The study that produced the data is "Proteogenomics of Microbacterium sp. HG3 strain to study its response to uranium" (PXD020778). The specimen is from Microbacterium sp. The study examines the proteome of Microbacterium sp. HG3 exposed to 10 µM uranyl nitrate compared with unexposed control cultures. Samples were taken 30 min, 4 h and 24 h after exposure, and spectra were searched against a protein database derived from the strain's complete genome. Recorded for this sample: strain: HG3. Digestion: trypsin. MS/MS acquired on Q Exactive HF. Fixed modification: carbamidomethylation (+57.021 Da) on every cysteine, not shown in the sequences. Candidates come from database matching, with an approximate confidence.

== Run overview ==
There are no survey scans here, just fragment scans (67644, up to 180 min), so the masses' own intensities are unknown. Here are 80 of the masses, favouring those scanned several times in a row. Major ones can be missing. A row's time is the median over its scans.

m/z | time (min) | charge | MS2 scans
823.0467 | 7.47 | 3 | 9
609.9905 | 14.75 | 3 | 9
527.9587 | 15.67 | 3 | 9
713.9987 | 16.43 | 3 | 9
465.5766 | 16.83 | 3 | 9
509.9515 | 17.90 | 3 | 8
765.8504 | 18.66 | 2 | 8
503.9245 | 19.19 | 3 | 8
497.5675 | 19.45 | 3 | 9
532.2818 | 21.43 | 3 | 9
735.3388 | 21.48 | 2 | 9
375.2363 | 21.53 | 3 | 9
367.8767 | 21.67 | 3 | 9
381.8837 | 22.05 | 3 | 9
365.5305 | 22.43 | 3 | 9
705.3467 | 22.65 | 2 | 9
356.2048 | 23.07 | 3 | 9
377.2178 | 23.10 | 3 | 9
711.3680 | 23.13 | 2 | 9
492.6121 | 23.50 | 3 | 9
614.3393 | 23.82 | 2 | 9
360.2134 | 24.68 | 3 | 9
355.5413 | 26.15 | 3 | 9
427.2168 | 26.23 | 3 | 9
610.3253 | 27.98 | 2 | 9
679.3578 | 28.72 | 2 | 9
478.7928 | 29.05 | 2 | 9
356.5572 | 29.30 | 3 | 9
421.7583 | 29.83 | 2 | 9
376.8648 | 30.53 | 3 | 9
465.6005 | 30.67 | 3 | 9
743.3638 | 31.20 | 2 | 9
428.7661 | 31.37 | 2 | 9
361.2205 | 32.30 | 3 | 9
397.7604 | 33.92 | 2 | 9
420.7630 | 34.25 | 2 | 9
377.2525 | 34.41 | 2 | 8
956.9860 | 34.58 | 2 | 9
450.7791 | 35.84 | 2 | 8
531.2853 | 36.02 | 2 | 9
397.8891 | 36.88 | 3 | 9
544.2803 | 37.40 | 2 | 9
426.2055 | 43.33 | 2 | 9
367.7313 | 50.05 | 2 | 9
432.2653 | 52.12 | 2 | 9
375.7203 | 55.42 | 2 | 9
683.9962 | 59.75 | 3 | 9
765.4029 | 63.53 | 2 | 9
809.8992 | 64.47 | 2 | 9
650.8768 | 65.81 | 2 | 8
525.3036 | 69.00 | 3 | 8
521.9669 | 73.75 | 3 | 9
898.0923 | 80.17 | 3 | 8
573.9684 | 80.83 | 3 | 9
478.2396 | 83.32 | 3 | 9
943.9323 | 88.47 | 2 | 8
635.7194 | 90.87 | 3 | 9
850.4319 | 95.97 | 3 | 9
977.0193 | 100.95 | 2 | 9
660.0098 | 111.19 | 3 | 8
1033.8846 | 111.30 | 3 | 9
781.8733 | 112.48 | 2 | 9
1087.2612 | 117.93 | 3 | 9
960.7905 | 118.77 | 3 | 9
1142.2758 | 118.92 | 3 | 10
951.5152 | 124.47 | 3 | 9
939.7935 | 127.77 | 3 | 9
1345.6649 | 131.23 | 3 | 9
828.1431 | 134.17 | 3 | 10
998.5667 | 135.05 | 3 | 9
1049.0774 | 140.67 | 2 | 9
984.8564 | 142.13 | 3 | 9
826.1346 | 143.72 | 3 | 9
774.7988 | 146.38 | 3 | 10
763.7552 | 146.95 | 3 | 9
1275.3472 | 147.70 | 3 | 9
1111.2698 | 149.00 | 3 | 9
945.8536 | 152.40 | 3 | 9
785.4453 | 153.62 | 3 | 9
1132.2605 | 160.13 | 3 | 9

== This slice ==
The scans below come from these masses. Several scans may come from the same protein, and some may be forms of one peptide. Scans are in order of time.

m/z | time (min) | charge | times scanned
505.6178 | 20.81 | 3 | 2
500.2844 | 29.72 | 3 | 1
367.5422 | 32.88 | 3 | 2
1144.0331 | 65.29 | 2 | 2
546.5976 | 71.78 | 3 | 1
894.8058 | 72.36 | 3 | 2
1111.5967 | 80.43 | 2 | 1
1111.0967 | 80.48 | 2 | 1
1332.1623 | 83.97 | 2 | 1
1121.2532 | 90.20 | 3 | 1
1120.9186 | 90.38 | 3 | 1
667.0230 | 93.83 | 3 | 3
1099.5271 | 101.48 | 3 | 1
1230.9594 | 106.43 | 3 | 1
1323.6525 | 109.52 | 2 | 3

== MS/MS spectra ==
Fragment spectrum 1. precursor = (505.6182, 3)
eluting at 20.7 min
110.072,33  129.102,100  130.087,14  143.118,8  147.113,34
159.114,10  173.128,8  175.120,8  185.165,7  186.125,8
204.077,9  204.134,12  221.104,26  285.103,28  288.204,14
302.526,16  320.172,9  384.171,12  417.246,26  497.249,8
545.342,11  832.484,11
Top candidate: M[Oxidation]HVLSVSSLKGGVGK
Est. probability: 99%
Runners-up: none found
Protein: ParA family protein (NMQ05_07075, A0ACD4BA50, Microbacterium maritypicum)
Interpreted peaks: H immonium = 110.072 | y1-H2O = 129.102 | y1-NH3 = 130.087 | y1 = 147.113 | y2-H2O = 186.125 | y2 = 204.134 | b2-CH4SO = 221.104 | b2 = 285.103 | b3-CH4SO = 320.172 | b3 = 384.171 | y5 = 417.246 | b4 = 497.249 | y6 = 545.342 | y9 = 832.484

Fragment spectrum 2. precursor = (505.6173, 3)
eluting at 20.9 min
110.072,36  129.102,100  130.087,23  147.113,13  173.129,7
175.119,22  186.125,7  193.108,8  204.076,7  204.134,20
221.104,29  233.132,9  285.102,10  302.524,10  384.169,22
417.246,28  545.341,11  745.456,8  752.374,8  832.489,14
Same precursor as scan 1 and at about the same time. Recurring here: that scan's b2, b3, y1, y2, y5, y6 and y9.
Top candidate: M[Oxidation]HVLSVSSLKGGVGK
Est. probability: 99%
Runners-up: none found
Protein: ParA family protein (NMQ05_07075, A0ACD4BA50, Microbacterium maritypicum)
Interpreted peaks: H immonium = 110.072 | y1-H2O = 129.102 | y1-NH3 = 130.087 | y1 = 147.113 | y2-H2O = 186.125 | y2 = 204.134 | b2-CH4SO = 221.104 | b2 = 285.102 | b3 = 384.169 | y5 = 417.246 | y6 = 545.341 | y8 = 745.456 | b7-H2O = 752.374 | y9 = 832.489

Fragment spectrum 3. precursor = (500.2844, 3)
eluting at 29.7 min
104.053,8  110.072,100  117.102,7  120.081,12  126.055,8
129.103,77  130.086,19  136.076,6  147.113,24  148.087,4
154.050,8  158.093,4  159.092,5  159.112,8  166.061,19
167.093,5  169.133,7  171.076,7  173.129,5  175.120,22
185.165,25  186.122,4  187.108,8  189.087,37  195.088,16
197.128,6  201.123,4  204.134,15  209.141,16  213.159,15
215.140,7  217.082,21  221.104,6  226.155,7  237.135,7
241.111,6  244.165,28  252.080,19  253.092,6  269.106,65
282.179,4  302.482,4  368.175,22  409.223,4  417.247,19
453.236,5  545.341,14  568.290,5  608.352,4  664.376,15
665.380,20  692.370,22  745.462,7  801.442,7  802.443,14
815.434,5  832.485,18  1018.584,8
Against scan 2, the neutral mass is about 16.00 Da lighter. Recurring here: scan 2's y1, y2, y5, y6, y8 and y9. Shifted by that mass: that scan's b2 to 269.106, b3 to 368.175.
Top candidate: MHVLSVSSLKGGVGK
Est. probability: 99%
Runners-up: none found
Protein: ParA family protein (NMQ05_07075, A0ACD4BA50, Microbacterium maritypicum)
Interpreted peaks: M immonium = 104.053 | H immonium = 110.072 | y1-H2O = 129.103 | y1-NH3 = 130.086 | y1 = 147.113 | y2-H2O = 186.122 | y2-NH3 = 187.108 | y2 = 204.134 | a2 = 241.111 | b2 = 269.106 | b3 = 368.175 | y5 = 417.247 | y6 = 545.341 | b5 = 568.290 | y8 = 745.462 | y9 = 832.485 | y11 = 1018.584

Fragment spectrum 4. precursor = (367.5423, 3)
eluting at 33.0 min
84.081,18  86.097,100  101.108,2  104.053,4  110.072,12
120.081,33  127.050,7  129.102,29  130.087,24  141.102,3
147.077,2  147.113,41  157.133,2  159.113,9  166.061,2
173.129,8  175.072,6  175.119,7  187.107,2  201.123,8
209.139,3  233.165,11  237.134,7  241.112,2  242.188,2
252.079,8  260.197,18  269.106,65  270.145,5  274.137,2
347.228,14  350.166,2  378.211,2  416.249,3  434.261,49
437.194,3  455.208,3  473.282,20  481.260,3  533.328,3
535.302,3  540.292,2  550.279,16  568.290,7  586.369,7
Compared with scan 3, this peptide measures about 398.23 Da lighter. The peaks in common include that scan's b2, b5 and y1. Moved by the same mass: scan 3's y8 to 347.228 (y3 here), y9 to 434.261 (y4 here).
Top candidate: MHVLSVSSLK
Est. probability: 99%
Runners-up: none found
Protein: ParA family protein (NMQ05_07075, A0ACD4BA50, Microbacterium maritypicum)
Interpreted peaks: K-NH3 immonium = 84.081 | L/I immonium = 86.097 | K immonium = 101.108 | M immonium = 104.053 | H immonium = 110.072 | y1-H2O = 129.102 | y1-NH3 = 130.087 | int. SS-CO = 147.077 | y1 = 147.113 | int. SV-CO = 159.113 | int. LS-CO = 173.129 | int. SS = 175.072 | int. SV = 187.107 | int. LS = 201.123 | int. HV-CO = 209.139 | int. HV = 237.134 | a2 = 241.112 | y2-H2O = 242.188 | y2 = 260.197 | b2 = 269.106 | int. SVS = 274.137 | y3 = 347.228 | b3-H2O = 350.166 | y4-H2O = 416.249 | y4 = 434.261 | b4 = 481.260 | y5 = 533.328 | a5 = 540.292 | b5-H2O = 550.279 | b5 = 568.290

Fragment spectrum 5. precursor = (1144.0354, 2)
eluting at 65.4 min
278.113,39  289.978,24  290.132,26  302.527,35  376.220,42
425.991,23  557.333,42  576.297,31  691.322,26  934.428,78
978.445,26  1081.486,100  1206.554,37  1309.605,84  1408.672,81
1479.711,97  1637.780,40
Top candidate: YNEDKSAAVEVFGWDEATQK
Est. probability: 99%
Runners-up: none found
Protein: BMP family ABC transporter substrate-binding protein (NMQ05_06230, A0ACD4B9L2, Microbacterium maritypicum)
Interpreted peaks: b2 = 278.113 | y3 = 376.220 | y5 = 576.297 | y6 = 691.322 | y8 = 934.428 | b9 = 978.445 | y9 = 1081.486 | b11 = 1206.554 | y11 = 1309.605 | y12 = 1408.672 | y13 = 1479.711 | y15 = 1637.780

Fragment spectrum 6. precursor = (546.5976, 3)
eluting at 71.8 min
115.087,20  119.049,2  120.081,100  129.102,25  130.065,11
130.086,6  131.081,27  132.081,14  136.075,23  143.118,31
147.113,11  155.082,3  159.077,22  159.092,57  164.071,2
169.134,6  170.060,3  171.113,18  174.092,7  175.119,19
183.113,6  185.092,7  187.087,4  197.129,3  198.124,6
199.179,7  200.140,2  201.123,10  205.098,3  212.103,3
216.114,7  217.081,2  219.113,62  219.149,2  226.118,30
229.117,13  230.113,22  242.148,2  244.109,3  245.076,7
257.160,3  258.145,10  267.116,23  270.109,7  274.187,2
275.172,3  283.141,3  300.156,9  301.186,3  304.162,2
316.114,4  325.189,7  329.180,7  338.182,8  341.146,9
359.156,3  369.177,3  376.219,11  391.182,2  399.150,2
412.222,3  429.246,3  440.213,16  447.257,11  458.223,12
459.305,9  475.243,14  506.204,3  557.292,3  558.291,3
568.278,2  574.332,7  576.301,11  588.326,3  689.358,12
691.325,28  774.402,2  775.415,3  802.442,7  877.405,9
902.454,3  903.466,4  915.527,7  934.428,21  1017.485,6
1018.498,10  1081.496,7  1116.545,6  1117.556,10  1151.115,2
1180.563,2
Relative to scan 5, this peptide measures about 649.29 Da lighter. The peaks in common include that scan's y3, y5, y6, y8 and y9.
Top candidate: SAAVEVFGWDEATQK
Est. probability: 99%
Runners-up: none found
Protein: BMP family ABC transporter substrate-binding protein (NMQ05_06230, A0ACD4B9L2, Microbacterium maritypicum)
Interpreted peaks: F immonium = 120.081 | y1-H2O = 129.102 | y1-NH3 = 130.086 | a2 = 131.081 | int. AV-CO = 143.118 | y1 = 147.113 | b2 = 159.077 | W immonium = 159.092 | int. AV = 171.113 | int. VE-CO = 201.123 | int. FG = 205.098 | b3-H2O = 212.103 | int. GW-CO = 216.114 | int. DE-CO = 217.081 | int. VE = 229.117 | b3 = 230.113 | int. AAV = 242.148 | int. GW = 244.109 | int. DE = 245.076 | y2-H2O = 257.160 | y2-NH3 = 258.145 | y2 = 275.172 | int. AVE = 300.156 | a4 = 301.186 | int. DEA = 316.114 | b4 = 329.180 | y3 = 376.219 | y4-H2O = 429.246 | b5-H2O = 440.213 | y4 = 447.257 | b5 = 458.223 | int. FGWD = 506.204 | b6 = 557.292 | y5-H2O = 558.291 | y5 = 576.301 | y6 = 691.325 | y7 = 877.405 | y8 = 934.428 | y9 = 1081.496 | y10 = 1180.563
Probably co-isolated: YMPQVDQWLHYR/3 at m/z 545.93, with y1 = 175.119 | y2 = 338.182 | y3 = 475.243 | y4 = 588.326 | y5 = 774.402 | y7 = 1017.485

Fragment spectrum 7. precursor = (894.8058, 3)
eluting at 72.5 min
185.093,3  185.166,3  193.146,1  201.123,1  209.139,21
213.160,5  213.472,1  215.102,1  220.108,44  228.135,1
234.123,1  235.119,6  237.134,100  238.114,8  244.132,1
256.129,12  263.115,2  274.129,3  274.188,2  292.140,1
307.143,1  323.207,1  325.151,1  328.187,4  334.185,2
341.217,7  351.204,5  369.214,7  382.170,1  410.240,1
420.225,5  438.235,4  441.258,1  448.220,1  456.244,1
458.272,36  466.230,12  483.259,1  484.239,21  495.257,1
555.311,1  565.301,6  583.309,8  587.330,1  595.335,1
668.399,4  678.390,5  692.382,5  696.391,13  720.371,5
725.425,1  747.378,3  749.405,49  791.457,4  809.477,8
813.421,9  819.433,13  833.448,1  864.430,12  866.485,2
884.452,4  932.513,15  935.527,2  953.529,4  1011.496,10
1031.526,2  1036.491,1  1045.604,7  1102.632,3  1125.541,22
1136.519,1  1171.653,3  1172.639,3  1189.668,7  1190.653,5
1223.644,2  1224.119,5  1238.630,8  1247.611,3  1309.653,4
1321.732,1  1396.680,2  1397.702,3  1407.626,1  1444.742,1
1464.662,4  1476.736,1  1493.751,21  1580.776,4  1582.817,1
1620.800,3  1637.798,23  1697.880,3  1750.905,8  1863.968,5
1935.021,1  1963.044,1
Top candidate: VHPGTIDVLIGSPSAINFDGPHPSVR
Est. probability: 99%
Runners-up: none found
Protein: ParA family protein (NMQ05_07075, A0ACD4BA50, Microbacterium maritypicum)
Interpreted peaks: int. SP = 185.093 | a2 = 209.139 | int. DV = 215.102 | int. IN = 228.135 | int. HP = 235.119 | b2 = 237.134 | int. PGT = 256.129 | y2 = 274.188 | int. HPG = 292.140 | int. IDV = 328.187 | b3 = 334.185 | int. PGTI = 369.214 | y4 = 458.272 | int. PSAIN = 483.259 | int. PGTID = 484.239 | int. PGTIDV = 583.309 | b6-H2O = 587.330 | y5 = 595.335 | y6 = 692.382 | b7 = 720.371 | y14++ = 747.378 | y7 = 749.405 | b8 = 819.433 | y8 = 864.430 | b9 = 932.513 | y9 = 1011.496 | b10 = 1045.604 | b11 = 1102.632 | y10 = 1125.541 | b12-H2O = 1171.653 | b12 = 1189.668 | y24++ = 1223.644 | y11 = 1238.630 | y12 = 1309.653 | y13 = 1396.680 | y14-NH3 = 1476.736 | y14 = 1493.751 | y15 = 1580.776 | y16-NH3 = 1620.800 | y16 = 1637.798 | y17 = 1750.905 | y18 = 1863.968 | y19 = 1963.044
Probably co-isolated: IVIGCDTFAPDINGAAR/2 at m/z 895.45, with b2 = 213.160 | y8 = 813.421 | y9 = 884.452 | y10 = 1031.526 | y13 = 1407.626

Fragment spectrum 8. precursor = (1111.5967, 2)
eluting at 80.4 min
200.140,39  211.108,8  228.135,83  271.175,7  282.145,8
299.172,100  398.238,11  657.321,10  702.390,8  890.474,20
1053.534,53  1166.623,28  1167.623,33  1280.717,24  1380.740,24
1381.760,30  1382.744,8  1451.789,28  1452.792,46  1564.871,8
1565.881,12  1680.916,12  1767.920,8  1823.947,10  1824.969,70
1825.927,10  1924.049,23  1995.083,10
Top candidate: NLAVGSDIATLIYTSGSTGRPK as its M+1 isotope
Est. probability: 90%
Runners-up: none found
Interpreted peaks: a2 = 200.140 | b2-NH3 = 211.108 | b2 = 228.135 | a3 = 271.175 | b3-NH3 = 282.145 | b3 = 299.172 | b4 = 398.238 | b7 = 657.321 | y7 = 702.390 | y9 = 890.474 | y10 = 1053.534 | y11 = 1166.623 | y11 isotope = 1167.623 | y13 = 1380.740 | y14 = 1451.789 | y14 isotope = 1452.792 | y15 = 1564.871 | y15 isotope = 1565.881 | y18 = 1823.947

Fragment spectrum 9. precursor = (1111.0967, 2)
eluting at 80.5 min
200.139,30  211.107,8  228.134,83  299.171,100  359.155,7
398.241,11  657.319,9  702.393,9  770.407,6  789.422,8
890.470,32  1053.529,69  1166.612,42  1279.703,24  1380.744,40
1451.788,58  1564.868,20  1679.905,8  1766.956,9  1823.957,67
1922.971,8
Top candidate: NLAVGSDIATLIYTSGSTGRPK
Est. probability: 99%
Runners-up: none found
Interpreted peaks: a2 = 200.139 | b2-NH3 = 211.107 | b2 = 228.134 | b3 = 299.171 | int. VGSD = 359.155 | b4 = 398.241 | b7 = 657.319 | y7 = 702.393 | b8 = 770.407 | y8 = 789.422 | y9 = 890.470 | y10 = 1053.529 | y11 = 1166.612 | y12 = 1279.703 | y13 = 1380.744 | y14 = 1451.788 | y15 = 1564.868 | y16 = 1679.905 | y17 = 1766.956 | y18 = 1823.957

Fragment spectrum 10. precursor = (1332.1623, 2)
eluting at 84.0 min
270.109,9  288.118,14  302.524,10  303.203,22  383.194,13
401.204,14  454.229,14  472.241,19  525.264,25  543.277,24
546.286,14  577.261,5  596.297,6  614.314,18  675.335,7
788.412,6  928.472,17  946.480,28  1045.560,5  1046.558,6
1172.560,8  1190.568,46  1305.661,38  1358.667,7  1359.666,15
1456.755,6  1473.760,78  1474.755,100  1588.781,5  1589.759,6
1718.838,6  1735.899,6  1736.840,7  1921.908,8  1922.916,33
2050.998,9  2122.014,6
Top candidate: DATLAAAKGEFDPAPYVGTLENEGVK
Est. probability: 99%
Runners-up: none found
Protein: BMP family ABC transporter substrate-binding protein (NMQ05_06230, A0ACD4B9L2, Microbacterium maritypicum)
Interpreted peaks: b3-H2O = 270.109 | b3 = 288.118 | y3 = 303.203 | b4-H2O = 383.194 | b4 = 401.204 | b5-H2O = 454.229 | b5 = 472.241 | b6-H2O = 525.264 | b6 = 543.277 | y5 = 546.286 | b7-H2O = 596.297 | b7 = 614.314 | y6 = 675.335 | y7 = 788.412 | b10 = 928.472 | y9 = 946.480 | y10 = 1045.560 | y10 isotope = 1046.558 | b12-H2O = 1172.560 | b12 = 1190.568 | y12 = 1305.661 | b14 = 1358.667 | y13-NH3 = 1359.666 | y14 = 1473.760 | y14 isotope = 1474.755 | y15 = 1588.781 | y16-NH3 = 1718.838 | y18 = 1921.908

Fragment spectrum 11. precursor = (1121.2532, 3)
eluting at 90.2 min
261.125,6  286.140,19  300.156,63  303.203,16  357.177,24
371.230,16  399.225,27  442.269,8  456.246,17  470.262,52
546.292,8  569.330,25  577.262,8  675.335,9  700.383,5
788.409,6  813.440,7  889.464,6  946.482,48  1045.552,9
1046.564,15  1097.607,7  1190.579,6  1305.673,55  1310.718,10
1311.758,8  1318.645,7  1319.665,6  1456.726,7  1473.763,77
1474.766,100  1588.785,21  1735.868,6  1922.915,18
Top candidate: AIDVAVKDATLAAAKGEFDPAPYVGTLENEGVK as its M+2 isotope
Est. probability: 99%
Runners-up: none found
Protein: BMP family ABC transporter substrate-binding protein (NMQ05_06230, A0ACD4B9L2, Microbacterium maritypicum)
Interpreted peaks: int. PY = 261.125 | int. DVA = 286.140 | b3 = 300.156 | y3 = 303.203 | int. LEN = 357.177 | a4 = 371.230 | b4 = 399.225 | a5 = 442.269 | b5 = 470.262 | y5 = 546.292 | b6 = 569.330 | y6 = 675.335 | y7 = 788.409 | y8 = 889.464 | y9 = 946.482 | y10 = 1045.552 | y10 isotope = 1046.564 | b11 = 1097.607 | y12 = 1305.673 | b14 = 1310.718 | y14-NH3 = 1456.726 | y14 = 1473.763 | y14 isotope = 1474.766 | y15 = 1588.785 | y16 = 1735.868

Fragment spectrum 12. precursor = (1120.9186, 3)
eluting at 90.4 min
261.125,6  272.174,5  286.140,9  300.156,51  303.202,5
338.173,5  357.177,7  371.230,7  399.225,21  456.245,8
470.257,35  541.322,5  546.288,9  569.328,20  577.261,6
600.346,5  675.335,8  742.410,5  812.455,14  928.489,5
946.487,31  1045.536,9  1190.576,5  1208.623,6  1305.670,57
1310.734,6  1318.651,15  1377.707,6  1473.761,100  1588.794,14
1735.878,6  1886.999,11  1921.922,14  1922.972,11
Top candidate: AIDVAVKDATLAAAKGEFDPAPYVGTLENEGVK as its M+1 isotope
Est. probability: 99%
Runners-up: none found
Protein: BMP family ABC transporter substrate-binding protein (NMQ05_06230, A0ACD4B9L2, Microbacterium maritypicum)
Interpreted peaks: int. PY = 261.125 | int. DVA = 286.140 | b3 = 300.156 | y3 = 303.202 | y6++ = 338.173 | int. LEN = 357.177 | a4 = 371.230 | b4 = 399.225 | b5 = 470.257 | y5 = 546.288 | b6 = 569.328 | y6 = 675.335 | b8 = 812.455 | y9-H2O = 928.489 | y9 = 946.487 | y10 = 1045.536 | y11 = 1208.623 | y12 = 1305.670 | b14 = 1310.734 | y14 = 1473.761 | y15 = 1588.794 | y16 = 1735.878 | b19 = 1886.999 | y18 = 1921.922

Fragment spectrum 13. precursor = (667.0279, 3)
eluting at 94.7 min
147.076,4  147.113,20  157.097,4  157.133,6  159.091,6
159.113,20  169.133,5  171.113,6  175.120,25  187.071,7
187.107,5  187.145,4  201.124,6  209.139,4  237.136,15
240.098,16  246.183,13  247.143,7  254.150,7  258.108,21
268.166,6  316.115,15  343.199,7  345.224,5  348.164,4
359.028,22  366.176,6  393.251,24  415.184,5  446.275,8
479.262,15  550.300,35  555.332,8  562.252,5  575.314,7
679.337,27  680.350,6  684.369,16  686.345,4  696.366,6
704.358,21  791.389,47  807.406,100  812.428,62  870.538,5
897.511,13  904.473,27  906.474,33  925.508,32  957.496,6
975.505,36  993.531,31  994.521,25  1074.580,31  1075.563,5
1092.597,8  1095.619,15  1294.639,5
Top candidate: RIDAVEQIVALSEETGIR
Est. probability: 90%
Runners-up: none found
Interpreted peaks: y1 = 175.120 | y3 = 345.224 | int. DAVE = 415.184 | y4 = 446.275 | y9-H2O++ = 479.262 | b5 = 555.332 | y5 = 575.314 | b6 = 684.369 | y6-H2O = 686.345 | y6 = 704.358 | y7 = 791.389 | b7 = 812.428 | a8 = 897.511 | y8 = 904.473 | b8 = 925.508 | y9-H2O = 957.496 | y9 = 975.505 | y10 = 1074.580 | b10 = 1095.619
Probably co-isolated: HVELAEQVVSVGEEVFVK/3 at m/z 666.69, with y1 = 147.113 | b2 = 237.136 | y2 = 246.183 | b3 = 366.176 | y3 = 393.251 | b5 = 550.300 | b7 = 807.406 | b8 = 906.474 | y9 = 993.531 | y10 = 1092.597

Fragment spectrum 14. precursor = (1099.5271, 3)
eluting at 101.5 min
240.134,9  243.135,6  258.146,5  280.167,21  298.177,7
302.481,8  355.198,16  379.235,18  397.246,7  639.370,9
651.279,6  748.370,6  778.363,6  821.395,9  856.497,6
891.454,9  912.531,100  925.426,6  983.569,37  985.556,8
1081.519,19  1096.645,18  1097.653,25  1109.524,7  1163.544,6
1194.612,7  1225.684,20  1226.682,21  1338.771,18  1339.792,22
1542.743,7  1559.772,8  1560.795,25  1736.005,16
Top candidate: VGTFGGMQIPSVAVFM[Oxidation]DGYQLGVEKYNEDK as its M+1 isotope
Est. probability: 55%
Runners-up: none found
Protein: BMP family ABC transporter substrate-binding protein (NMQ05_06230, A0ACD4B9L2, Microbacterium maritypicum), if the peptide is right
Interpreted peaks: b3-H2O = 240.134 | b3 = 258.146 | b8 = 778.363 | b9 = 891.454 | y7 = 925.426 | y9 = 1081.519 | y10 = 1194.612 | y13 = 1542.743

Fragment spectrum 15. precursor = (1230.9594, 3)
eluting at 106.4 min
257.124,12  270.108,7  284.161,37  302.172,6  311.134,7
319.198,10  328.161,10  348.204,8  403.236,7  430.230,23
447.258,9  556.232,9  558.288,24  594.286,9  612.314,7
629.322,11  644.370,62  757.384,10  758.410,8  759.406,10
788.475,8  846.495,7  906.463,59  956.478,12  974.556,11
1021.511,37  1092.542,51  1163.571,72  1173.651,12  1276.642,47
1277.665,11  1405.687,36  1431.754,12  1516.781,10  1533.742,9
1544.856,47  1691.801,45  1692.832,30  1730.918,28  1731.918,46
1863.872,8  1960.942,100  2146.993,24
Top candidate: TSLQQAQGAAKPLHIWPGDSAQELAADFDQLLDR
Est. probability: 99%
Runners-up: none found
Protein: ParA family protein (NMQ05_07075, A0ACD4BA50, Microbacterium maritypicum)
Interpreted peaks: int. QQ = 257.124 | int. PGD = 270.108 | b3-H2O = 284.161 | b3 = 302.172 | int. QQA = 328.161 | int. PLH = 348.204 | y3 = 403.236 | b4 = 430.230 | b5 = 558.288 | b6 = 629.322 | y5 = 644.370 | b7 = 757.384 | y6 = 759.406 | y7 = 906.463 | b10 = 956.478 | y8 = 1021.511 | y9 = 1092.542 | y10 = 1163.571 | y11 = 1276.642 | b13-NH3 = 1277.665 | y12 = 1405.687 | b14 = 1431.754 | y13 = 1533.742 | b15 = 1544.856 | y15 = 1691.801 | b32-NH3++ = 1692.832 | b16 = 1730.918 | b16 isotope = 1731.918 | y17 = 1863.872 | y18 = 1960.942 | y19 = 2146.993

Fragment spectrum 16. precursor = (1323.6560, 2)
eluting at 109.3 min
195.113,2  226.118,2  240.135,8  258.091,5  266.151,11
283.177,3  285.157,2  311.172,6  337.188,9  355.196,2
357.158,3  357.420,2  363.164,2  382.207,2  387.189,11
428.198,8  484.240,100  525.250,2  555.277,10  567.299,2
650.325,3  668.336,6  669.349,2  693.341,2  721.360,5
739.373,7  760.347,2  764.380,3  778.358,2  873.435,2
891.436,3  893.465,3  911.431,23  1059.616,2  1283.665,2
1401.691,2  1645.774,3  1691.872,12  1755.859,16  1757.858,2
Top candidate: VGTFGGMQIPSVAVFM[Oxidation]DGYQLGVEK
Est. probability: 60%
Runners-up: none found
Protein: BMP family ABC transporter substrate-binding protein (NMQ05_06230, A0ACD4B9L2, Microbacterium maritypicum), if the peptide is right
Interpreted peaks: b3-H2O = 240.135 | b8-H2O = 760.347 | b8 = 778.358 | b9-H2O = 873.435 | b9 = 891.436 | y8 = 893.465 | y12 = 1401.691 | y16-CH4SO = 1691.872 | y16 = 1755.859

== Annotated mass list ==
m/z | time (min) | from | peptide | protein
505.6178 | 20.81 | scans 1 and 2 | M[Oxidation]HVLSVSSLKGGVGK | ParA family protein (A0ACD4BA50)
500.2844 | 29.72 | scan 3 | MHVLSVSSLKGGVGK | ParA family protein (A0ACD4BA50)
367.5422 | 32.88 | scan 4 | MHVLSVSSLK | ParA family protein (A0ACD4BA50)
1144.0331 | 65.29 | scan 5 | YNEDKSAAVEVFGWDEATQK | BMP family ABC transporter substrate-binding protein (A0ACD4B9L2)
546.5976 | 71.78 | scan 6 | SAAVEVFGWDEATQK | BMP family ABC transporter substrate-binding protein (A0ACD4B9L2)
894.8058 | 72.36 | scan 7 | VHPGTIDVLIGSPSAINFDGPHPSVR | ParA family protein (A0ACD4BA50)
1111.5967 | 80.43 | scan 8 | NLAVGSDIATLIYTSGSTGRPK as its M+1 isotope | -
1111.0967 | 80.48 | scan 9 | NLAVGSDIATLIYTSGSTGRPK | -
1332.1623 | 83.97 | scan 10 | DATLAAAKGEFDPAPYVGTLENEGVK | BMP family ABC transporter substrate-binding protein (A0ACD4B9L2)
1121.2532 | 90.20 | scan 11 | AIDVAVKDATLAAAKGEFDPAPYVGTLENEGVK as its M+2 isotope | BMP family ABC transporter substrate-binding protein (A0ACD4B9L2)
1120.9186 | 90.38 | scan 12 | AIDVAVKDATLAAAKGEFDPAPYVGTLENEGVK as its M+1 isotope | BMP family ABC transporter substrate-binding protein (A0ACD4B9L2)
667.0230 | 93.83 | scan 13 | RIDAVEQIVALSEETGIR | -
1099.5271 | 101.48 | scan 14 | VGTFGGMQIPSVAVFM[Oxidation]DGYQLGVEKYNEDK as its M+1 isotope (uncertain) | BMP family ABC transporter substrate-binding protein (A0ACD4B9L2), if the peptide is right
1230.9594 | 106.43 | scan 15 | TSLQQAQGAAKPLHIWPGDSAQELAADFDQLLDR | ParA family protein (A0ACD4BA50)
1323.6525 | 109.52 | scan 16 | VGTFGGMQIPSVAVFM[Oxidation]DGYQLGVEK (uncertain) | BMP family ABC transporter substrate-binding protein (A0ACD4B9L2), if the peptide is right

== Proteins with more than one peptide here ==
- Scans 1, 2, 3, 4, 7 and 15: 4 peptides of ParA family protein (NMQ05_07075, A0ACD4BA50, Microbacterium maritypicum). These scans cover residues 1-15, 82-107 and 221-254 of its 270 residues.
- Scans 5, 6, 10, 11 and 12: 4 peptides of BMP family ABC transporter substrate-binding protein (NMQ05_06230, A0ACD4B9L2, Microbacterium maritypicum). These scans cover residues 203-222 and 299-331 of its 373 residues. Scans 14 and 16 may belong here too.